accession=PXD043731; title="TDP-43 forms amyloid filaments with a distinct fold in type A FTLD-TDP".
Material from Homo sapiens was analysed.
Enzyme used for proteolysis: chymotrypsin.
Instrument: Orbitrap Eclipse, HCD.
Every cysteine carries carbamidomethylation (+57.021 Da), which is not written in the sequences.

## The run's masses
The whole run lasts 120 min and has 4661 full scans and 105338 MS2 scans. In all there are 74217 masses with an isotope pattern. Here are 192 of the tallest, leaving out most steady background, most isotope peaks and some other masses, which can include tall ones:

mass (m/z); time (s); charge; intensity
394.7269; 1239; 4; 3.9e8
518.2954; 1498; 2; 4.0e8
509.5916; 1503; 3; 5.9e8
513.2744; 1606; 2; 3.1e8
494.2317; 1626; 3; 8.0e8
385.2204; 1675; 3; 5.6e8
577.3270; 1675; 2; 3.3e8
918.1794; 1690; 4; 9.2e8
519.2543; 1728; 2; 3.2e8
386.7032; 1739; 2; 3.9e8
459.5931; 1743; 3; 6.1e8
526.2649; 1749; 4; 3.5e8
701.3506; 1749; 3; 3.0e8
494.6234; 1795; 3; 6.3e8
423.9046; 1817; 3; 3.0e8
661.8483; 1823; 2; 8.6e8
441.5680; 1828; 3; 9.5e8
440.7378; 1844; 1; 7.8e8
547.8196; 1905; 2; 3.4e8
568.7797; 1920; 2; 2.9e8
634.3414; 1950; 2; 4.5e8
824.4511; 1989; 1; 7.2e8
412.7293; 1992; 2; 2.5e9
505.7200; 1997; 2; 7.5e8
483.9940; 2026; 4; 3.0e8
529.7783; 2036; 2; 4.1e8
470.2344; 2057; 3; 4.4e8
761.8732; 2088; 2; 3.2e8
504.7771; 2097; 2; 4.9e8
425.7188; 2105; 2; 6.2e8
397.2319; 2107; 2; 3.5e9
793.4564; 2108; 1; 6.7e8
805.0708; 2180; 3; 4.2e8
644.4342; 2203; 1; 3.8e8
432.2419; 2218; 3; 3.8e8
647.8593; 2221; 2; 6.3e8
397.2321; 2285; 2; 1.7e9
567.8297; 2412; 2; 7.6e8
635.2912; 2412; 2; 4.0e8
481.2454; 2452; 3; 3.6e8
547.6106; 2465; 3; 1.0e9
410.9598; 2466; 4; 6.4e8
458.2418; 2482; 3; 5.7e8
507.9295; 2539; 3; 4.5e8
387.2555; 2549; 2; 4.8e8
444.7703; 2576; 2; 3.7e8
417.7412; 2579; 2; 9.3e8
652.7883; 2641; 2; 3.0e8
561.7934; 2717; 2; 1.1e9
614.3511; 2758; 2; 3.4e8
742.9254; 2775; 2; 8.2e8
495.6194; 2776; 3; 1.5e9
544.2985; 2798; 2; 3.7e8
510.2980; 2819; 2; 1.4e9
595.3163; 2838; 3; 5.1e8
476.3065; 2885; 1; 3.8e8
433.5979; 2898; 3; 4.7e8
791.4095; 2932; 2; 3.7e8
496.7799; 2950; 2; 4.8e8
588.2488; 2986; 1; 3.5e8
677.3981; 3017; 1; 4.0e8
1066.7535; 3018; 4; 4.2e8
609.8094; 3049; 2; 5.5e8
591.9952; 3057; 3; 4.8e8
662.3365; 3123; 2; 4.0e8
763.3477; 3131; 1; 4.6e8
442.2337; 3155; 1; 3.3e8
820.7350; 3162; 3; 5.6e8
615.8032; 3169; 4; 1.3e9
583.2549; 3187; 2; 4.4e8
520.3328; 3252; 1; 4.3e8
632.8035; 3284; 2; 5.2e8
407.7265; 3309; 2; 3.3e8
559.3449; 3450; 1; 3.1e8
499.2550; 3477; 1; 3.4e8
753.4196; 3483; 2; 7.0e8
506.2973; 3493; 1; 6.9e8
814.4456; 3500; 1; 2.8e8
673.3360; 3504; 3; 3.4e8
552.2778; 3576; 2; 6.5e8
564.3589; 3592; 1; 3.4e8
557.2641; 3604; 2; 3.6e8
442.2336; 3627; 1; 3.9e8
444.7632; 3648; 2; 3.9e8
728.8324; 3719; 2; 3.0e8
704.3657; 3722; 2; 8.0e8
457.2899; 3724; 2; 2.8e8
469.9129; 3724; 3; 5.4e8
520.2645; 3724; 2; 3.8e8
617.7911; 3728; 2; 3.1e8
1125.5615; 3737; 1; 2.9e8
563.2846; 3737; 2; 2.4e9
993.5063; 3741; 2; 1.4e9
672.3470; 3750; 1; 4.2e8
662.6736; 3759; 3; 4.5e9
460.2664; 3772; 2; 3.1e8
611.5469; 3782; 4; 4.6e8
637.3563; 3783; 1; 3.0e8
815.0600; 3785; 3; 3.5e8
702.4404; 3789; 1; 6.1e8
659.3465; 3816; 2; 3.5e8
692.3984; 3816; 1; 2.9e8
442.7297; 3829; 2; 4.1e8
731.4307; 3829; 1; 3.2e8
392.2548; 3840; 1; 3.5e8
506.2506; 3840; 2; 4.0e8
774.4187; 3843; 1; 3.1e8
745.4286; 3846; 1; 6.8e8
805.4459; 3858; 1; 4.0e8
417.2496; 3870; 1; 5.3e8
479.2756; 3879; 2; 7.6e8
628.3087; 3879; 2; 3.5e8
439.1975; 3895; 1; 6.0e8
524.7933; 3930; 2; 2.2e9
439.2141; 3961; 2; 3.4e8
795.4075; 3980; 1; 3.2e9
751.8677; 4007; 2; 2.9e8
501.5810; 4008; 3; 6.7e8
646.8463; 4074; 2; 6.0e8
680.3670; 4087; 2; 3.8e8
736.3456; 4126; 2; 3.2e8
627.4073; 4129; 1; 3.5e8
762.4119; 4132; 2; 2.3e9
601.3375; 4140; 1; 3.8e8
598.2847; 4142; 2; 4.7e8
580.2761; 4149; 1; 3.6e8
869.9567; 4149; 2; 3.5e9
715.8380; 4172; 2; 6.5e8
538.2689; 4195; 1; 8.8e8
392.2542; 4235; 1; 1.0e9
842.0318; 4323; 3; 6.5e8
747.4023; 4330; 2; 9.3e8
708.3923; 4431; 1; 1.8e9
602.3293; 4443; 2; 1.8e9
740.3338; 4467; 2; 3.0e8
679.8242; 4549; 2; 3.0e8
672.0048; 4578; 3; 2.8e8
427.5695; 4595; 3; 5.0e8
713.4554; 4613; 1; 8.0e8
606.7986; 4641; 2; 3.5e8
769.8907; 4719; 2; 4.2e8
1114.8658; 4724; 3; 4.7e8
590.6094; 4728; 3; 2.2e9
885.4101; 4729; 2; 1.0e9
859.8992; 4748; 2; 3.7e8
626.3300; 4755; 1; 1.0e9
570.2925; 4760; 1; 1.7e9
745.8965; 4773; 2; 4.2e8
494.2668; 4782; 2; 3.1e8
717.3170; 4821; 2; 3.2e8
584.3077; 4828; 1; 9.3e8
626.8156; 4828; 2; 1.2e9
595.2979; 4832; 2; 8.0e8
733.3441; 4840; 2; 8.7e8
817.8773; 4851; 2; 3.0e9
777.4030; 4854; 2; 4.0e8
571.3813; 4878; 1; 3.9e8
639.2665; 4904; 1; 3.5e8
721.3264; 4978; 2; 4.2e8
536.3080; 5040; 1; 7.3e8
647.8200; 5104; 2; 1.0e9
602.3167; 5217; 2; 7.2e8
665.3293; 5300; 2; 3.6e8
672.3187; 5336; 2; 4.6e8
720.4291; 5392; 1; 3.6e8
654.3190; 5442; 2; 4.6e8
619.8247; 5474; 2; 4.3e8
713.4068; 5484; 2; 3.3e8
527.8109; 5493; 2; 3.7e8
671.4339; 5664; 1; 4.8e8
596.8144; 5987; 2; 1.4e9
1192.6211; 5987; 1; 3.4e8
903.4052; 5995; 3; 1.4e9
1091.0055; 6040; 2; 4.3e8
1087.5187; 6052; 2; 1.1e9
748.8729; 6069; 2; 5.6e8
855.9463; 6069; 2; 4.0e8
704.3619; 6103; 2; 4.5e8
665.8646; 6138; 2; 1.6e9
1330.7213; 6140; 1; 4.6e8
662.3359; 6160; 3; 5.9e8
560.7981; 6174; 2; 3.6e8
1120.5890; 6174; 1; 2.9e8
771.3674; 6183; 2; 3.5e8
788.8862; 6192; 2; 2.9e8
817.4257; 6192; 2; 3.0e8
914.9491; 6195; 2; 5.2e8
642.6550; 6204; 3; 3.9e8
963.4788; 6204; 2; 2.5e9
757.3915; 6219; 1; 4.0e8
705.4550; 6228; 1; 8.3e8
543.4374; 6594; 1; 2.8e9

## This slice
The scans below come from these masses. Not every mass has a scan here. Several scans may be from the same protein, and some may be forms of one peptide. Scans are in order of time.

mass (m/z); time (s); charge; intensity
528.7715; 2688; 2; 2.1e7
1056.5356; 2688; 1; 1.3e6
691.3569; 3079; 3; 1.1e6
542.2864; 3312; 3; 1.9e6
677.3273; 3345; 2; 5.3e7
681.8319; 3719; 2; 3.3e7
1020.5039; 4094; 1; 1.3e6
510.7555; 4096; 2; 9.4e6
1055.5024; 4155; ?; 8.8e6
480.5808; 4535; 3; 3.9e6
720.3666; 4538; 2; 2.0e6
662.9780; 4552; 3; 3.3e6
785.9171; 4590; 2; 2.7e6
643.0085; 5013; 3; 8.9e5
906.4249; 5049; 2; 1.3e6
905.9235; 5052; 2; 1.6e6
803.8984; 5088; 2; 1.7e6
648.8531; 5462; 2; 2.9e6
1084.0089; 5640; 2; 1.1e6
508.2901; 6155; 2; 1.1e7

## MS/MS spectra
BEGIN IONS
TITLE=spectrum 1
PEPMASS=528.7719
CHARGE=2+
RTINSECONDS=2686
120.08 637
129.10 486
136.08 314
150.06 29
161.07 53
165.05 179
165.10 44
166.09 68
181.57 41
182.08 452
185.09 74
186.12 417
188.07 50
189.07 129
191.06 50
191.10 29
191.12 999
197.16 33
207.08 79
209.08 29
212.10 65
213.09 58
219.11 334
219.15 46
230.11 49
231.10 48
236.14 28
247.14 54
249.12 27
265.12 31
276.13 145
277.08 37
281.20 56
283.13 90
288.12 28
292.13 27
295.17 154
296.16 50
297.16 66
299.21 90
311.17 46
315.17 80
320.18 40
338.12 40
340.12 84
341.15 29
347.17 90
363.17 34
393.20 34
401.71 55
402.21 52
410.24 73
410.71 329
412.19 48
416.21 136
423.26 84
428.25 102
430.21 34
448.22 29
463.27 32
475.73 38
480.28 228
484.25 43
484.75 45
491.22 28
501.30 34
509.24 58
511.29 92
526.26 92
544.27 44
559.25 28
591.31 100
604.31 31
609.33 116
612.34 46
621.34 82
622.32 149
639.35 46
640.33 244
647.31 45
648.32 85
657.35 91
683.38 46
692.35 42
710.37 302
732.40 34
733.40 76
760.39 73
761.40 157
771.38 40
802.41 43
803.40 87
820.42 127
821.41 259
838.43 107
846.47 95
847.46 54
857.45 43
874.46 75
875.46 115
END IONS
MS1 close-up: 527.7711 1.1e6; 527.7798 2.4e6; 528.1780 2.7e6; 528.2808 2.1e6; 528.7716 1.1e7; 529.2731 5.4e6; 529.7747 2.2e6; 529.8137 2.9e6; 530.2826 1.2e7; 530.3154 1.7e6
What each peak is:
y1: 182.08
y2: 295.17
y3: 423.26
y4: 480.28
y5: 609.33
y6: 710.37
y7: 838.43
b2: 219.11
b3: 347.17
b4: 448.22
b8: 875.46
y5-H2O: 591.31
y5-H2O++: 296.16
y7-H2O: 820.42
y7-NH3: 821.41
y7-H2O++: 410.71
y8-H2O++: 484.25
y8-NH3++: 484.75
b4-H2O: 430.21
b5-H2O: 559.25
b8-H2O: 857.45
a2: 191.12
a8: 847.46
internal GK: 186.12
internal QT-H2O: 212.10
internal TE-H2O: 213.09
internal QT: 230.11
internal TE: 231.10
internal FQ: 276.13
internal TEG: 288.12
internal EGK-H2O: 297.16
internal GKL: 299.21
internal EGK: 315.17
internal TEGK: 416.21
internal EGKL: 428.25
Imm-F: 120.08
Imm-Y: 136.08
Possible peptides:
* AFQTEGKLY	secure, 99%
From: Ribosomal protein S6 kinase alpha-2 (RPS6KA2, Q15349) (or a close relative)

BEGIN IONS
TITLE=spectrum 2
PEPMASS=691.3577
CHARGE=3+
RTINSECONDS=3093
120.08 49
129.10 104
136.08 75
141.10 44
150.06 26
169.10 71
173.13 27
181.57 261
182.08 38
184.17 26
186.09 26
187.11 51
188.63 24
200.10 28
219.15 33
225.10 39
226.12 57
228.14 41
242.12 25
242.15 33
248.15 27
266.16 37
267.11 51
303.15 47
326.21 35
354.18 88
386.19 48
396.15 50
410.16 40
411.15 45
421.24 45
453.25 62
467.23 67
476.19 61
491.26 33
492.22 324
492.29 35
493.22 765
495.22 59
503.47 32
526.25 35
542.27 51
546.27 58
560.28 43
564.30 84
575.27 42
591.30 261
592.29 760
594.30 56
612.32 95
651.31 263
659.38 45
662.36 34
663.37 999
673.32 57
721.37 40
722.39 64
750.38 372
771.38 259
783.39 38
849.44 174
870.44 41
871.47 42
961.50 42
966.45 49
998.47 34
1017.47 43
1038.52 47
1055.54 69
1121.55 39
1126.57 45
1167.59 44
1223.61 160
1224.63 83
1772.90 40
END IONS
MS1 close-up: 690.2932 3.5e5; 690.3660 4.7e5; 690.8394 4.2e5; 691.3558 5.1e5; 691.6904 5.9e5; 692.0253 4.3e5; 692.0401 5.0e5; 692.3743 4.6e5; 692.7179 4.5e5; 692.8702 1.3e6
What each peak is:
y4: 546.27
y6: 771.38
y6++: 386.19
y7: 870.44
y9: 1055.54
y10: 1126.57
y11: 1223.61
y11++: 612.32
b2: 267.11
b3: 396.15
b4: 495.22
b5: 594.30
b6: 651.31
b7: 750.38
b8: 849.44
y9-NH3: 1038.52
a4: 467.23
a7: 722.39
internal PAG: 226.12
internal PAGQ: 354.18
internal QVPQ: 453.25
Imm-F: 120.08
Possible peptides:
* HEEVVGVVPAGQVPQHKDF	secure, 99%
From: Sterol 26-hydroxylase, mitochondrial (CYP27A1, Q02318)

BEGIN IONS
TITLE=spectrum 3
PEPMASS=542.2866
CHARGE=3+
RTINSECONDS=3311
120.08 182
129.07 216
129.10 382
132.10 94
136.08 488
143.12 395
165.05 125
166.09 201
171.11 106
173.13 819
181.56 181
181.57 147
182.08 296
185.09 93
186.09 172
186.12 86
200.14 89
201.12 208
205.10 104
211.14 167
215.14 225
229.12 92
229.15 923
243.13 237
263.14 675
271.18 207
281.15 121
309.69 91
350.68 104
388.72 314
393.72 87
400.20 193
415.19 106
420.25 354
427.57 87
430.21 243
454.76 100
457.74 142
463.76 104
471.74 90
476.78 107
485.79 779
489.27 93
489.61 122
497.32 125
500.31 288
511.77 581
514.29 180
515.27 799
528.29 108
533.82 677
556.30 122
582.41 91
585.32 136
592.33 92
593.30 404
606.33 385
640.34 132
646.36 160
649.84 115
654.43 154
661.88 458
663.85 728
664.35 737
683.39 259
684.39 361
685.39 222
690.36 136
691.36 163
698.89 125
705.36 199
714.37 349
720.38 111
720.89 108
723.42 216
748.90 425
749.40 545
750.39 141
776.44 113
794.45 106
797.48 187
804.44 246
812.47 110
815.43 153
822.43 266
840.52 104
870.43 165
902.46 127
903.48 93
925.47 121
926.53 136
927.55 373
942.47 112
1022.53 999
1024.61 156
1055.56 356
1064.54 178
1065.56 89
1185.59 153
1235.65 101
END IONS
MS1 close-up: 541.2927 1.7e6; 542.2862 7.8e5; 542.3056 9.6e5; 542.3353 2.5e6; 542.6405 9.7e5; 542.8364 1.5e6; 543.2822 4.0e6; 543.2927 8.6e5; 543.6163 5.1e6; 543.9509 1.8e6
What each peak is:
y1: 166.09
y2: 263.14
y3: 400.20
y4: 556.30
y5: 684.39
y6: 797.48
y7: 926.53
y7++: 463.76
y8: 1055.56
y8++: 528.29
y10++: 606.33
y11++: 663.85
y12++: 720.38
y13++: 748.90
b2: 129.07
b3: 186.09
y7-H2O++: 454.76
Imm-F: 120.08
y11++ isotope: 664.35
y13++ isotope: 749.40
Possible peptides:
* GAGIDGVEEIKRHPF	secure, 99%
From: Ribosomal protein S6 kinase alpha-2 (RPS6KA2, Q15349)

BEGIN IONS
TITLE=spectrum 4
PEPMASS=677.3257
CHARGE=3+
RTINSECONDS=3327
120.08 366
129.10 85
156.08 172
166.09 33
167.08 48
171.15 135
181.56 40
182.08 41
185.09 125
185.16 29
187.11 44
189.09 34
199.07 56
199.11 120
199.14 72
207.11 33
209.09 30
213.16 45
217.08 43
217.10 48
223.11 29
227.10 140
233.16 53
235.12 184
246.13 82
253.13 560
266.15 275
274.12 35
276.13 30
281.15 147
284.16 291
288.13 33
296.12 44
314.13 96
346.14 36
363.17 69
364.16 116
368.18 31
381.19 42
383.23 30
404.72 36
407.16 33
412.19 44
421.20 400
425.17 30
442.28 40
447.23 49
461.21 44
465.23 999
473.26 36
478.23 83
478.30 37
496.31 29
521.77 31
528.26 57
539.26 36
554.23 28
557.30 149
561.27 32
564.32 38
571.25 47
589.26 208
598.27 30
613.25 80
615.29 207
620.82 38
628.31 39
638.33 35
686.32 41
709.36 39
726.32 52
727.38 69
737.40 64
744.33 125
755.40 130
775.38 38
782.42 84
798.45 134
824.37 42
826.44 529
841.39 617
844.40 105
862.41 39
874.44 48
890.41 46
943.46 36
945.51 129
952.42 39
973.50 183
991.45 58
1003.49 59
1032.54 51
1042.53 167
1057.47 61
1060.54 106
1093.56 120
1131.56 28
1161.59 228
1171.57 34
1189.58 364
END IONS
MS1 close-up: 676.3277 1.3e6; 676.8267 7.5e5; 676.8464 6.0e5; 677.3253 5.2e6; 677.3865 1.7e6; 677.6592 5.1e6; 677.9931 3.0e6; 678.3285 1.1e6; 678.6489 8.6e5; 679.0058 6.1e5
What each peak is:
y1: 156.08
y2: 253.13
y3: 381.19
y4: 528.26
y5: 615.29
y6: 744.33
y7: 841.39
y7++: 421.20
y9: 1057.47
b2: 199.14
b4: 442.28
b5: 557.30
b7: 755.40
b8: 826.44
b10: 1060.54
b11: 1189.58
y2-H2O: 235.12
y3-NH3: 364.16
y6-H2O: 726.32
y7-H2O++: 412.19
y8-H2O: 952.42
b7-H2O: 737.40
b8-H2O++: 404.72
b10-H2O: 1042.53
b10-H2O++: 521.77
b11-H2O: 1171.57
a2: 171.15
a8: 798.45
a10: 1032.54
a11: 1161.59
internal VS: 187.11
internal SE-CO: 189.09
internal SE-H2O: 199.07
internal PT: 199.11
internal EP-H2O: 209.09
internal SE: 217.08
internal EP: 227.10
internal FQ: 276.13
internal DPT-H2O: 296.12
internal DPT: 314.13
internal FSEP: 461.21
internal PESFQ: 589.26
internal PESFQP: 686.32
Imm-F: 120.08
Possible peptides:
* VVSRDPTAFSEPESFQPH	secure, 99%
From: Sterol 26-hydroxylase, mitochondrial (CYP27A1, Q02318)

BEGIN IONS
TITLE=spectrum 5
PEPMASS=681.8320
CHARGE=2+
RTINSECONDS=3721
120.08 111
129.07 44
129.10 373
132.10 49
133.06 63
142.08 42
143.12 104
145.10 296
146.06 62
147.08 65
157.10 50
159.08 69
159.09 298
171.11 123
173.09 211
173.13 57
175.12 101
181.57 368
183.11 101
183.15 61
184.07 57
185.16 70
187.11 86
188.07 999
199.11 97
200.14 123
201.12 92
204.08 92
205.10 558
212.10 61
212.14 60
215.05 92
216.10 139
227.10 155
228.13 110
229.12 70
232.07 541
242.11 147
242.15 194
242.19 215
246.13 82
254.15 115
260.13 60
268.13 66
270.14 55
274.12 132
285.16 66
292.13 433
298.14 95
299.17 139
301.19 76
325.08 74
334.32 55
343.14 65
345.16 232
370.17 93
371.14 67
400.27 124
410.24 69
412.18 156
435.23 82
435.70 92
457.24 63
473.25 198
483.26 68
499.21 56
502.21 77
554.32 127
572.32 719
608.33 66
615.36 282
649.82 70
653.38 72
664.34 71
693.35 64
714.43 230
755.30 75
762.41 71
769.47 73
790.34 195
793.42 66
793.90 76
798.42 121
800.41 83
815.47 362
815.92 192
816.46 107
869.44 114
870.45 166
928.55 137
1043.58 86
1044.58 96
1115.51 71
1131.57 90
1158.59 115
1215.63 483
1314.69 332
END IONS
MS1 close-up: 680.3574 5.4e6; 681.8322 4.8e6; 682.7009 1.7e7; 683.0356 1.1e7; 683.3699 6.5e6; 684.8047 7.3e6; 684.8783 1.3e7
What each peak is:
y1: 205.10
y2: 292.13
y7: 790.34
b2: 232.07
b3: 345.16
b4: 473.25
b5: 572.32
b7: 798.42
b8++: 435.23
y2-H2O: 274.12
b5-H2O: 554.32
b9-H2O++: 483.26
a2: 204.08
internal PEA: 298.14
internal PEAN: 412.18
internal PEANS: 499.21
Imm-W: 159.09
Possible peptides:
* ACLKVPEANSSW picked at isotope +1	secure, 99%
From: Dihydrolipoyllysine-residue acetyltransferase component of pyruvate dehydrogenase complex, mitochondrial (DLAT, P10515)

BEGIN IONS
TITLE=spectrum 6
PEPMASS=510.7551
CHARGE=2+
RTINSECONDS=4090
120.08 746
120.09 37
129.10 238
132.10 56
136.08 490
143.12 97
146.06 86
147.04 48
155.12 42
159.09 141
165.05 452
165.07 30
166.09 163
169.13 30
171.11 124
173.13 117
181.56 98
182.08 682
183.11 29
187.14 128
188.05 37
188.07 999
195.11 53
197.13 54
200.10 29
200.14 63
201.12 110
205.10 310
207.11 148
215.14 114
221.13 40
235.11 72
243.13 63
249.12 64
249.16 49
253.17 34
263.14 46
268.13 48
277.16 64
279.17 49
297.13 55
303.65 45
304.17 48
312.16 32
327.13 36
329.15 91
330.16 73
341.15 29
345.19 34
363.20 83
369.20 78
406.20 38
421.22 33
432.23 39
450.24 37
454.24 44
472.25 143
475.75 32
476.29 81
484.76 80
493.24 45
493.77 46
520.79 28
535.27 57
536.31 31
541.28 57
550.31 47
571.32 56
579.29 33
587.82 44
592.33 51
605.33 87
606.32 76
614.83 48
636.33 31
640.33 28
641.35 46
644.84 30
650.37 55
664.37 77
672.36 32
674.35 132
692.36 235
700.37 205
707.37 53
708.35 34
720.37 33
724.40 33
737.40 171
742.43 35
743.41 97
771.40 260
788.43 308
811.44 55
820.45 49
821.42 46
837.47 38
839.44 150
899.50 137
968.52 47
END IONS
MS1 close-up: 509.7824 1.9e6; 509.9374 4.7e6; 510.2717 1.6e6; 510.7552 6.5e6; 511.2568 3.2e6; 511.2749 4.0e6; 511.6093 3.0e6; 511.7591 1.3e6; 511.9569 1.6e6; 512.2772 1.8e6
What each peak is:
y1: 182.08
y2: 329.15
b2: 200.14
b3: 363.20
b4: 476.29
b5: 605.33
b6: 692.36
b7: 839.44
b2-NH3: 183.11
b3-H2O: 345.19
b6-H2O: 674.35
b7-H2O: 821.42
a6: 664.37
a7: 811.44
internal LES-H2O: 312.16
internal LES: 330.16
internal YLE: 406.20
Imm-F: 120.08
Imm-Y: 136.08
Possible peptides:
* KAYLESFY	secure, 99%
From: V-type proton ATPase subunit d 1 (ATP6V0D1, P61421)

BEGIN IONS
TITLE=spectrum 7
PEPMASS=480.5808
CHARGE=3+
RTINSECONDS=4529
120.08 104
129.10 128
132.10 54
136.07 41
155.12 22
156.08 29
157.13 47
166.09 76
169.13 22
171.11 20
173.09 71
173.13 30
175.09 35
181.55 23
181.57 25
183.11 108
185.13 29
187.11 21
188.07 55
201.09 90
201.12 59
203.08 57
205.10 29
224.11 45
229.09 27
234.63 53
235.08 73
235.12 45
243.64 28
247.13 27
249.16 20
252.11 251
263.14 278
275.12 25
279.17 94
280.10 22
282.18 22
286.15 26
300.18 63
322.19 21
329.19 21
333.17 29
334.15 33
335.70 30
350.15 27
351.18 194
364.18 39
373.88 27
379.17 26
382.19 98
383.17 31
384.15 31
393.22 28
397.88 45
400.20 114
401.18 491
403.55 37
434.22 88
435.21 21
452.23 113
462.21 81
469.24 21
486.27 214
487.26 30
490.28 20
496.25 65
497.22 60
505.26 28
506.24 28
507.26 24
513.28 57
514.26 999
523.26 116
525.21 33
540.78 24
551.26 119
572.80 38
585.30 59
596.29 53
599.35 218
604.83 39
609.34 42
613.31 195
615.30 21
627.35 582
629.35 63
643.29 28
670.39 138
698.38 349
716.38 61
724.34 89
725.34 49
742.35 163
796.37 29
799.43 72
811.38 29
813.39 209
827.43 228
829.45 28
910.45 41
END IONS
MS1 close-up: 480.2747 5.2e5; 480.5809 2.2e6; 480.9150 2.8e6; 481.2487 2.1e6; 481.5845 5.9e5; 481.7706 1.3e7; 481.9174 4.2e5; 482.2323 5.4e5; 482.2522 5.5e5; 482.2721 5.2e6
What each peak is:
y1: 166.09
y2: 263.14
y3: 400.20
y5: 613.31
y6: 742.35
y7: 813.39
b2: 286.15
b3: 401.18
b4: 514.26
b5: 627.35
b6: 698.38
b7: 827.43
y3-H2O: 382.19
y5-NH3: 596.29
y6-H2O: 724.34
y7-NH3: 796.37
b3-H2O: 383.17
b4-H2O: 496.25
b5-H2O: 609.34
a4: 486.27
a5: 599.35
a6: 670.39
a7: 799.43
internal LA-CO: 157.13
internal AE-CO: 173.09
internal LA: 185.13
internal AE: 201.09
internal NH-CO: 224.11
internal HP: 235.12
internal NH: 252.11
internal VNH: 351.18
Imm-F: 120.08
Possible peptides:
* ERDILAEVNHPF	secure, 99%
From: Ribosomal protein S6 kinase alpha-2 (RPS6KA2, Q15349)

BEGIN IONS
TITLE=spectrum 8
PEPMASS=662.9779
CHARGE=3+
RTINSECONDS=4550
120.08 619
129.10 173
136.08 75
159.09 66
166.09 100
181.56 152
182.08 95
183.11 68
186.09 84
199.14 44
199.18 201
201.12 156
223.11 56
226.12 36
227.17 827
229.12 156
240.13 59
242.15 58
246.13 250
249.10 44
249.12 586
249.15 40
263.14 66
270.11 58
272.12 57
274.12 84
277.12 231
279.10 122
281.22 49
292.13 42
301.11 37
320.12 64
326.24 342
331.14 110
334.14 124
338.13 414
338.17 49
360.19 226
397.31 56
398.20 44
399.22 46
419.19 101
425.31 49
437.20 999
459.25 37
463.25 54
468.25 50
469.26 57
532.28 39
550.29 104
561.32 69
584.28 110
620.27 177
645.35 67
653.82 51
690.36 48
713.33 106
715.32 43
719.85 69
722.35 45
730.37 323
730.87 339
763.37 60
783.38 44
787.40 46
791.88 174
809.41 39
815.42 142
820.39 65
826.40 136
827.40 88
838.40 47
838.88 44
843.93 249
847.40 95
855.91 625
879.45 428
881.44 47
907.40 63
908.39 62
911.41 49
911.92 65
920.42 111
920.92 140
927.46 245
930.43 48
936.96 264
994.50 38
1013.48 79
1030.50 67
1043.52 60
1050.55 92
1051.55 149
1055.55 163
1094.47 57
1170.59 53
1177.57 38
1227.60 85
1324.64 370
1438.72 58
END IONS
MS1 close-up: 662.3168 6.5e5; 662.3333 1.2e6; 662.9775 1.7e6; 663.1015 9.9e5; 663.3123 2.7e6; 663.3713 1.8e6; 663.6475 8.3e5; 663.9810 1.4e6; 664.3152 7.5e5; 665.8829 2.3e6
What each peak is:
y1: 166.09
y3: 469.26
y4: 584.28
y5: 713.33
y6: 826.40
y7: 927.46
y8: 1055.55
y9: 1170.59
y10: 1227.60
y11: 1324.64
y12: 1438.72
y12++: 719.85
y13++: 763.37
y14++: 791.88
y15++: 827.40
y16++: 855.91
y17++: 920.42
b2: 277.12
b3: 334.14
b17++: 911.41
y11-H2O++: 653.82
y14-NH3++: 783.38
y16-NH3++: 847.40
y17-NH3++: 911.92
a2: 249.12
internal PGD: 270.11
internal PGDK: 398.20
Imm-F: 120.08
y17++ isotope: 920.92
Possible peptides:
* FEGAGSNPGDKTLEDRFF	secure, 99%
From: V-type proton ATPase subunit d 1 (ATP6V0D1, P61421)

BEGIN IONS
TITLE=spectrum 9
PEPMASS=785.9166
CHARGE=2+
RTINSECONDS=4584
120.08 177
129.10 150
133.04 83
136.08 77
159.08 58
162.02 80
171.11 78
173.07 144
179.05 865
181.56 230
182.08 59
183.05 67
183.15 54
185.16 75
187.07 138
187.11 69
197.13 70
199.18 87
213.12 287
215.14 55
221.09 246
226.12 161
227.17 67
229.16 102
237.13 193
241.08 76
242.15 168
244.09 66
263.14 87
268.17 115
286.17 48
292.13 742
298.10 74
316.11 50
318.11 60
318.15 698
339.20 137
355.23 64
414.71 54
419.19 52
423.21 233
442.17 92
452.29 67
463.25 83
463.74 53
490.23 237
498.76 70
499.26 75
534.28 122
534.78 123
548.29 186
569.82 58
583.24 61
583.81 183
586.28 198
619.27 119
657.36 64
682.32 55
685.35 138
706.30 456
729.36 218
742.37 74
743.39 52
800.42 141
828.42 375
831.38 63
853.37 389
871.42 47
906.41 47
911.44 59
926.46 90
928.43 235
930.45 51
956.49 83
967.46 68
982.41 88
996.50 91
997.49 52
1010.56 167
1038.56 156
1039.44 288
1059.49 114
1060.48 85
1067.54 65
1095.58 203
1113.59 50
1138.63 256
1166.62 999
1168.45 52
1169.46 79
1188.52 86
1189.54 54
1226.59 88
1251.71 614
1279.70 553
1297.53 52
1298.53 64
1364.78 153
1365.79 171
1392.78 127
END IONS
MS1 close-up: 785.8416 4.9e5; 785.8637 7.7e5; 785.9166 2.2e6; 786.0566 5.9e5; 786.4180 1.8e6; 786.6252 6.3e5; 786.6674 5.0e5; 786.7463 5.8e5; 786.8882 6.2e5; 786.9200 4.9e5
What each peak is:
y1: 179.05
y2: 292.13
b2: 171.11
b7: 729.36
b8: 828.42
b8++: 414.71
b10: 1038.56
b11: 1095.58
b11++: 548.29
b12: 1166.62
b12++: 583.81
b13: 1279.70
b14: 1392.78
a8: 800.42
a10: 1010.56
a12: 1138.63
a13: 1251.71
a14: 1364.78
internal IGA: 242.15
internal PIG: 268.17
internal PIGA: 339.20
internal IGAI: 355.23
internal PIGAI: 452.29
Imm-C(cam): 133.04
a14 isotope: 1365.79
Possible peptides:
* VAEGTRDVPIGAIIC	secure, 99%
From: Dihydrolipoyllysine-residue acetyltransferase component of pyruvate dehydrogenase complex, mitochondrial (DLAT, P10515)

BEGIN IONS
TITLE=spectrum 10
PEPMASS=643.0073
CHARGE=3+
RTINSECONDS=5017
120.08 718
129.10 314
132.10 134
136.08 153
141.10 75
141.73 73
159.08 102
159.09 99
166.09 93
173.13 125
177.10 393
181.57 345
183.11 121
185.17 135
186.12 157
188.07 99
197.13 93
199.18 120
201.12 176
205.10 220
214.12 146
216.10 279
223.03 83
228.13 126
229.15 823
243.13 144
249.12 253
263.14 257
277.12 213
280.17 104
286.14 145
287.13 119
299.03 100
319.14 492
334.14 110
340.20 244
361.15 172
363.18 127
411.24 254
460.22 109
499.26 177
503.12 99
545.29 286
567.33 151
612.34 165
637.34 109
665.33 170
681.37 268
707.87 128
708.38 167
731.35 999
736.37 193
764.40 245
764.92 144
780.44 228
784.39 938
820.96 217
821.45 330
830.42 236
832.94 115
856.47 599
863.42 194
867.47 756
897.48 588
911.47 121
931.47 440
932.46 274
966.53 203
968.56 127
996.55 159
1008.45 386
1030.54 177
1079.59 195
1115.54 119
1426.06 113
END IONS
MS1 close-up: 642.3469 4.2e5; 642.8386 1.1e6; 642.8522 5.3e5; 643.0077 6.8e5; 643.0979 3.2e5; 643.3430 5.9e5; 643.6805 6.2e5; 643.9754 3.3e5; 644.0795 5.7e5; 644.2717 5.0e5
What each peak is:
y1: 132.10
y2: 229.15
y4: 545.29
y6: 731.35
y7: 830.42
y8: 931.47
y9: 1030.54
b4: 499.26
b5: 612.34
b7: 784.39
b8: 897.48
b9: 996.55
b3-H2O++: 177.10
b10-H2O: 1079.59
a9: 968.56
p-NH3+++: 637.34
internal IGD: 286.14
Possible peptides:
* RDVQIGDIVTVGECRPL	secure, 99%
From: Small ribosomal subunit protein uS17 (RPS11, P62280)

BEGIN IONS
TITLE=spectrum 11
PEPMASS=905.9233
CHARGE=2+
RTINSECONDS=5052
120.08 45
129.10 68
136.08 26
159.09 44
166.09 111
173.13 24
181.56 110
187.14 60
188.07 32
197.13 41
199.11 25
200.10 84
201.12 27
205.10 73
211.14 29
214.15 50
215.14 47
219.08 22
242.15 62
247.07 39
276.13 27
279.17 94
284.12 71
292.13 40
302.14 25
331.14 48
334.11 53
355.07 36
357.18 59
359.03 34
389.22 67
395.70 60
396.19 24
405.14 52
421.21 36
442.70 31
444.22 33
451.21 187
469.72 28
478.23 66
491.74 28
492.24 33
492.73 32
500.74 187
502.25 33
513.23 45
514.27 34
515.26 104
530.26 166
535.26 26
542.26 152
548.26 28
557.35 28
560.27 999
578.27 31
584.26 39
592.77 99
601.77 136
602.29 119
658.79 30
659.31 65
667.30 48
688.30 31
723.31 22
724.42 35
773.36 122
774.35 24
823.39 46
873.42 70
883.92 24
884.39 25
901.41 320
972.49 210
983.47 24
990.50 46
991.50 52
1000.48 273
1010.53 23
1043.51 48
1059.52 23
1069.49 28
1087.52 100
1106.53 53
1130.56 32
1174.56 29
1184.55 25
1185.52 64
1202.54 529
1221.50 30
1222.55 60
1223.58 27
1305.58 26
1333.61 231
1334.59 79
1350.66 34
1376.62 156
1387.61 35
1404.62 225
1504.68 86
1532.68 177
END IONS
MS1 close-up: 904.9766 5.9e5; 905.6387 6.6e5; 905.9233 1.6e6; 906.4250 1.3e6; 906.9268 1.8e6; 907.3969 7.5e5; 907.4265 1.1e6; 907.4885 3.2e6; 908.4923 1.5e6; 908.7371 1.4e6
What each peak is:
y1: 166.09
y2: 279.17
b3: 357.18
b4: 444.22
b5: 515.26
b6: 602.29
b7: 659.31
b8: 773.36
b9: 901.41
b9++: 451.21
b10: 1000.48
b10++: 500.74
b11: 1087.52
b12: 1202.54
b12++: 601.77
b13++: 667.30
b14: 1404.62
b15: 1532.68
b16++: 823.39
y3-H2O: 389.22
b9-NH3: 884.39
b9-NH3++: 442.70
b10-H2O++: 491.74
b10-NH3++: 492.24
b11-H2O: 1069.49
b11-H2O++: 535.26
b12-H2O: 1184.55
b12-NH3: 1185.52
b12-H2O++: 592.77
b14-NH3: 1387.61
a9: 873.42
a10: 972.49
a11: 1059.52
a14: 1376.62
a15: 1504.68
internal AQ: 200.10
internal QL-CO: 214.15
internal DM-CO: 219.08
internal QL: 242.15
internal DM: 247.07
internal VSD-H2O: 284.12
internal VSD: 302.14
internal MAQ: 331.14
internal SDM: 334.11
internal SDMA: 405.14
Imm-F: 120.08
Possible peptides:
* RAESASGNQVSDMAQLF	secure, 99%
From: Sterol 26-hydroxylase, mitochondrial (CYP27A1, Q02318)

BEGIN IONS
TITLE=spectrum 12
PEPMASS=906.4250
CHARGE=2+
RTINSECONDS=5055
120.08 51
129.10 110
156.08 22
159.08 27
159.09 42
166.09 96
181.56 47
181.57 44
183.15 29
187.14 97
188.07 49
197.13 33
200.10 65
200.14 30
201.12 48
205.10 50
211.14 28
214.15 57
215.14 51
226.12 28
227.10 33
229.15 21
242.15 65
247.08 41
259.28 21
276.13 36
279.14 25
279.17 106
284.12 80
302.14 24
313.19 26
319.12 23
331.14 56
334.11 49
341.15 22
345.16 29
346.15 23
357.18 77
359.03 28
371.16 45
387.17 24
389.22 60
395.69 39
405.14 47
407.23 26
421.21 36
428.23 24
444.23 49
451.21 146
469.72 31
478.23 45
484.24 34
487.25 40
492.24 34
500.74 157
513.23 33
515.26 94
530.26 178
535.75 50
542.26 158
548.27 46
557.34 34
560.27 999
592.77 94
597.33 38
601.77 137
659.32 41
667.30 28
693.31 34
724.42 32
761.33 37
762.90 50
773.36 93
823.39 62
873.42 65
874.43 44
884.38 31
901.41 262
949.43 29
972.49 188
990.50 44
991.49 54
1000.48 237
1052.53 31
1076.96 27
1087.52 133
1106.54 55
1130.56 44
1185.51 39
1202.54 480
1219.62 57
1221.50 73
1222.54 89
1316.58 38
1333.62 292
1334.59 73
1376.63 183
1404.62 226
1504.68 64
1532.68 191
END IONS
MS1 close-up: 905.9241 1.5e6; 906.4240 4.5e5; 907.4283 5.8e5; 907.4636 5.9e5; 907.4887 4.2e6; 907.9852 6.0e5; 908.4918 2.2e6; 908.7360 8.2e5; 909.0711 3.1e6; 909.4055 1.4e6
What each peak is:
y1: 166.09
y2: 279.17
y3: 407.23
b3: 357.18
b4: 444.23
b5: 515.26
b7: 659.32
b8: 773.36
b8++: 387.17
b9: 901.41
b9++: 451.21
b10: 1000.48
b10++: 500.74
b11: 1087.52
b12: 1202.54
b12++: 601.77
b13++: 667.30
b14: 1404.62
b15: 1532.68
b16++: 823.39
y3-H2O: 389.22
b9-NH3: 884.38
b10-NH3++: 492.24
b11-NH3++: 535.75
b12-NH3: 1185.51
b12-H2O++: 592.77
a9: 873.42
a10: 972.49
a14: 1376.63
a15: 1504.68
internal AQL: 313.19
internal MAQ: 331.14
internal SDM: 334.11
internal SDMA: 405.14
Imm-F: 120.08
Possible peptides:
* RAESASGNQVSDMAQLF picked at isotope +1	secure, 99%
From: Sterol 26-hydroxylase, mitochondrial (CYP27A1, Q02318)

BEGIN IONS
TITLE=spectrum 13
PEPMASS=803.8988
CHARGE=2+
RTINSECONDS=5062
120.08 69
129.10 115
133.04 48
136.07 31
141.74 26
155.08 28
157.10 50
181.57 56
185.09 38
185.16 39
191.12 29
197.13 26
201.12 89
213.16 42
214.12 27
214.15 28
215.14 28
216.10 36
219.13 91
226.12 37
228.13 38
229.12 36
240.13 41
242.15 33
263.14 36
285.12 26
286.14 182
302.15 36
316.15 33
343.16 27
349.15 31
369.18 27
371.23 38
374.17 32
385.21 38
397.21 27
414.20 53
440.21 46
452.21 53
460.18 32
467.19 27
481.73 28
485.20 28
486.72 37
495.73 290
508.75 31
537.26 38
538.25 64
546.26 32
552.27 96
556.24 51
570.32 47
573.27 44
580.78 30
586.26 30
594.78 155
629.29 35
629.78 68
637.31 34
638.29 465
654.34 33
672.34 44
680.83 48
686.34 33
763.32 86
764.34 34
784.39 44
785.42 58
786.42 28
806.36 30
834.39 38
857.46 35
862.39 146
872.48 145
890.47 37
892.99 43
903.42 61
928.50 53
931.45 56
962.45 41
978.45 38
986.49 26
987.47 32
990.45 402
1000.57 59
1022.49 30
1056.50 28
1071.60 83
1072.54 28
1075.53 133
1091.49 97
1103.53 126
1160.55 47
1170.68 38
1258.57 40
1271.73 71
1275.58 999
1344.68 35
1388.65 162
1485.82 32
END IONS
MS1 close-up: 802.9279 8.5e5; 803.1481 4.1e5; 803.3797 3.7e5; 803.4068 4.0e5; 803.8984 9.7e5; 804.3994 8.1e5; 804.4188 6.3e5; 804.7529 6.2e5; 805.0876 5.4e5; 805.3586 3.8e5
What each peak is:
y2: 219.13
b2: 185.09
b6: 763.32
b7: 862.39
b8: 990.45
b8++: 495.73
b9: 1103.53
b9++: 552.27
b10: 1160.55
b10++: 580.78
b11: 1275.58
b11++: 638.29
b12: 1388.65
y2-H2O: 201.12
b8-H2O++: 486.72
b11-H2O++: 629.29
b11-NH3++: 629.78
a2: 157.10
a7: 834.39
a8: 962.45
a9: 1075.53
internal IV-CO: 185.16
internal IV: 213.16
internal QI-CO: 214.15
internal VQ: 228.13
internal DI: 229.12
internal QI: 242.15
internal IGD: 286.14
internal DVQ: 343.16
internal GDIV: 385.21
Imm-F: 120.08
Imm-C(cam): 133.04
Possible peptides:
* SPCFRDVQIGDIVT	secure, 99%
From: Small ribosomal subunit protein uS17 (RPS11, P62280)

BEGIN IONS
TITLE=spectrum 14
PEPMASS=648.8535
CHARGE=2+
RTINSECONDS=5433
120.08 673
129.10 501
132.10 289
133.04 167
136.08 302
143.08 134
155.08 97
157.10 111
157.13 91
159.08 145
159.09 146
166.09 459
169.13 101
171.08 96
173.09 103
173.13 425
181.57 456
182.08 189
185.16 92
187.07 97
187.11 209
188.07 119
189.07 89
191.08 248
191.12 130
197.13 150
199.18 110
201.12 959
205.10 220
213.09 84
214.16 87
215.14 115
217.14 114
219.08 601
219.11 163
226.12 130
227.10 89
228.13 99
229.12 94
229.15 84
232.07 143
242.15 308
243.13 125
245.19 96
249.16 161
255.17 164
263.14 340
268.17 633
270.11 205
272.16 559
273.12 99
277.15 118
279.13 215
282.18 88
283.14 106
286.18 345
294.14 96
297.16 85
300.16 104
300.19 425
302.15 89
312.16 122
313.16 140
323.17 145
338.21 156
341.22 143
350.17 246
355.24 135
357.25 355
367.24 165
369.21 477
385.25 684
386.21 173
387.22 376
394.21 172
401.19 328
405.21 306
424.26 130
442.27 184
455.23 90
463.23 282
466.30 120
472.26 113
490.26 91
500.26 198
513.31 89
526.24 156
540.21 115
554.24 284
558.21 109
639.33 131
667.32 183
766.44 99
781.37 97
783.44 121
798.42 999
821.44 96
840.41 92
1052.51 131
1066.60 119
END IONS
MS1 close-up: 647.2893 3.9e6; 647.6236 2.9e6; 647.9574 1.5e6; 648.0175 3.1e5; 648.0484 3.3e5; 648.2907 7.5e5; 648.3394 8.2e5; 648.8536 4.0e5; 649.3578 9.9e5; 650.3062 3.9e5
What each peak is:
y1: 132.10
y2: 245.19
y3: 405.21
y7: 798.42
b2: 173.09
b3: 272.16
b4: 385.25
b8: 821.44
b10: 1052.51
b2-H2O: 155.08
b4-H2O: 367.24
a4: 357.25
Imm-C(cam): 133.04
Possible peptides:
* TAVINPPQACIL	uncertain, 55%
* SAIINPPQACIL	outside chance, 35%
Another sequence also explains some of the peaks.

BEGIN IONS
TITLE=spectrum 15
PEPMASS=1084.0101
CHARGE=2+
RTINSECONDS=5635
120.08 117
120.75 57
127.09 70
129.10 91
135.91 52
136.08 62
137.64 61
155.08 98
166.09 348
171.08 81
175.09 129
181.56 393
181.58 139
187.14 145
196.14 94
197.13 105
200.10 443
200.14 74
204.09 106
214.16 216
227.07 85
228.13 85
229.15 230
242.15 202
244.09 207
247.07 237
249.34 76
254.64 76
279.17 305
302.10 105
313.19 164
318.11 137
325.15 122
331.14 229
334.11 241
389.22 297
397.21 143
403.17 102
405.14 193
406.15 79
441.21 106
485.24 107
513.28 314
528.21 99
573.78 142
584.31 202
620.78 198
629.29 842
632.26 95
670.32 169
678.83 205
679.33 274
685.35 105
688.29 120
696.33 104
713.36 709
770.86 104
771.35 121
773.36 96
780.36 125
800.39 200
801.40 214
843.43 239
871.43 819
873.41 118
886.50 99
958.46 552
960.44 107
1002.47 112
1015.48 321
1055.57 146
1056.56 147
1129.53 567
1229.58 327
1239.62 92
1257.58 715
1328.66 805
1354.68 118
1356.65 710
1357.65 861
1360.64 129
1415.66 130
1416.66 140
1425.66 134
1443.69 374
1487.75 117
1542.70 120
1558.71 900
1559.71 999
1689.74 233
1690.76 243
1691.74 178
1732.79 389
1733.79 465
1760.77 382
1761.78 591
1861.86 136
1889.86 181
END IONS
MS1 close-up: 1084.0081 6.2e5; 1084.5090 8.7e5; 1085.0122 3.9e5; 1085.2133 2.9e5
Relative to scan 11, this peptide measures about 356.17 Da heavier. Recurring here: that scan's y1 and y2. Moved by the same mass: that scan's b3 to 713.36 (b6 here), b4 to 800.39 (b7 here), b5 to 871.43 (b8 here), b6 to 958.46 (b9 here), b7 to 1015.48 (b10 here).
What each peak is:
y1: 166.09
y2: 279.17
b2: 244.09
b4: 513.28
b5: 584.31
b6: 713.36
b7: 800.39
b8: 871.43
b9: 958.46
b10: 1015.48
b11: 1129.53
b12: 1257.58
b12++: 629.29
b13: 1356.65
b13++: 678.83
b14: 1443.69
b15: 1558.71
b16: 1689.74
b17: 1760.77
y3-H2O: 389.22
b2-NH3: 227.07
b6-NH3: 696.33
b12-NH3++: 620.78
b13-NH3++: 670.32
b14-H2O: 1425.66
b15-H2O++: 770.86
b15-NH3++: 771.35
a8: 843.43
a12: 1229.58
a13: 1328.66
a17: 1732.79
internal AQ: 200.10
internal QV-CO: 200.14
internal QL-CO: 214.16
internal QV: 228.13
internal QL: 242.15
internal DM: 247.07
internal AQL: 313.19
internal DMA: 318.11
internal MAQ: 331.14
internal SDM: 334.11
internal SDMA: 405.14
Imm-F: 120.08
b13++ isotope: 679.33
b13 isotope: 1357.65
b15 isotope: 1559.71
a17 isotope: 1733.79
b17 isotope: 1761.78
Possible peptides:
* DQLRAESASGNQVSDMAQLF	secure, 99%
From: Sterol 26-hydroxylase, mitochondrial (CYP27A1, Q02318)

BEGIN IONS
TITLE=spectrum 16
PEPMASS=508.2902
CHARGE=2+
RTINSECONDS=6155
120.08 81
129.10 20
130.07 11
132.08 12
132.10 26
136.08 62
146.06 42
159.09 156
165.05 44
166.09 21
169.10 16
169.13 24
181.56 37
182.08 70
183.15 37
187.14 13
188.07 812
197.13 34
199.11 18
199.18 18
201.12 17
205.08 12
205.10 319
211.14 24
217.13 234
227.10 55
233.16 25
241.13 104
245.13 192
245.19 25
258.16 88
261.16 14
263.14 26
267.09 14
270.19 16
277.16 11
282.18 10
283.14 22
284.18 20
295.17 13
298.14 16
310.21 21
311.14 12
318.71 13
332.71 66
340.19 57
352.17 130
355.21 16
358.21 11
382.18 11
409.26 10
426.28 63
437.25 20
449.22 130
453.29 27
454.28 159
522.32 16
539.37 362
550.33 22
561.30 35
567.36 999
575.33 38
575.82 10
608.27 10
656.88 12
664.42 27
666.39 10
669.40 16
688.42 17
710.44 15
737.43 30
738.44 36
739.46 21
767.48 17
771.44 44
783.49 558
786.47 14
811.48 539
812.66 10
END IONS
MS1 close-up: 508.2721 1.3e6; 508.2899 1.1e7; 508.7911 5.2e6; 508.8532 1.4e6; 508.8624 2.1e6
What each peak is:
y1: 205.10
y2: 352.17
y3: 449.22
b2: 258.16
b3: 355.21
b4: 454.28
b5: 567.36
b5++: 284.18
b6: 664.42
b6++: 332.71
b7: 811.48
b2-NH3: 241.13
b4-NH3: 437.25
b5-NH3: 550.33
a4: 426.28
a5: 539.37
a7: 783.49
internal PV-CO: 169.13
internal LP-CO: 183.15
internal PV: 197.13
internal LP: 211.14
internal PF-CO: 217.13
internal PF: 245.13
internal PVL: 310.21
internal LPF: 358.21
Imm-F: 120.08
Imm-W: 159.09
Possible peptides:
* TRPVLPFW	secure, 99%
From: Sterol 26-hydroxylase, mitochondrial (CYP27A1, Q02318)

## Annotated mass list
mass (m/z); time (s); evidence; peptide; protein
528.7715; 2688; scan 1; AFQTEGKLY; RPS6KA2 (or a close relative)
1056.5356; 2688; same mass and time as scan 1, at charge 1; AFQTEGKLY; RPS6KA2 (or a close relative)
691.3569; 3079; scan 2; HEEVVGVVPAGQVPQHKDF; CYP27A1
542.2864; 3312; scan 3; GAGIDGVEEIKRHPF; RPS6KA2
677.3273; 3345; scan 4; VVSRDPTAFSEPESFQPH; CYP27A1
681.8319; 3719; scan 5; ACLKVPEANSSW picked at isotope +1; DLAT
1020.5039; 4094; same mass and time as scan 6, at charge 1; KAYLESFY; ATP6V0D1
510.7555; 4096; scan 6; KAYLESFY; ATP6V0D1
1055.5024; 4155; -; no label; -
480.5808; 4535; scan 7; ERDILAEVNHPF; RPS6KA2
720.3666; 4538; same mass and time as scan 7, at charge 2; ERDILAEVNHPF; RPS6KA2
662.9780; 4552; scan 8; FEGAGSNPGDKTLEDRFF; ATP6V0D1
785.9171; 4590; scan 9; VAEGTRDVPIGAIIC; DLAT
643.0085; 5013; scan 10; RDVQIGDIVTVGECRPL; RPS11
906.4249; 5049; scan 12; RAESASGNQVSDMAQLF picked at isotope +1; CYP27A1
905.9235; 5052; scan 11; RAESASGNQVSDMAQLF; CYP27A1
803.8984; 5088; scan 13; SPCFRDVQIGDIVT; RPS11
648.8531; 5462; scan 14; TAVINPPQACIL (uncertain); -
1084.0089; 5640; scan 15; DQLRAESASGNQVSDMAQLF; CYP27A1
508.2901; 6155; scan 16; TRPVLPFW; CYP27A1

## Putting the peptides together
- Scans 1, 3 and 7: 3 peptides of Ribosomal protein S6 kinase alpha-2 (RPS6KA2, Q15349). These scans cover residues 109-120, 127-135 and 303-317 of its 733 residues. 1 of the peptides could also come from a close relative.
- Scans 2, 4, 11, 12, 15 and 16: 5 peptides of Sterol 26-hydroxylase, mitochondrial (CYP27A1, Q02318). These scans cover residues 190-209, 261-268, 362-380 and 430-447 of its 531 residues.
- Scans 5 and 9: 2 peptides of Dihydrolipoyllysine-residue acetyltransferase component of pyruvate dehydrogenase complex, mitochondrial (DLAT, P10515). These scans cover residues 150-164 and 487-498 of its 647 residues.
- Scans 6 and 8: 2 peptides of V-type proton ATPase subunit d 1 (ATP6V0D1, P61421). These scans cover residues 187-194 and 278-295 of its 351 residues.
- Scans 10 and 13: 2 peptides of Small ribosomal subunit protein uS17 (RPS11, P62280). These scans cover residues 114-134 of its 158 residues.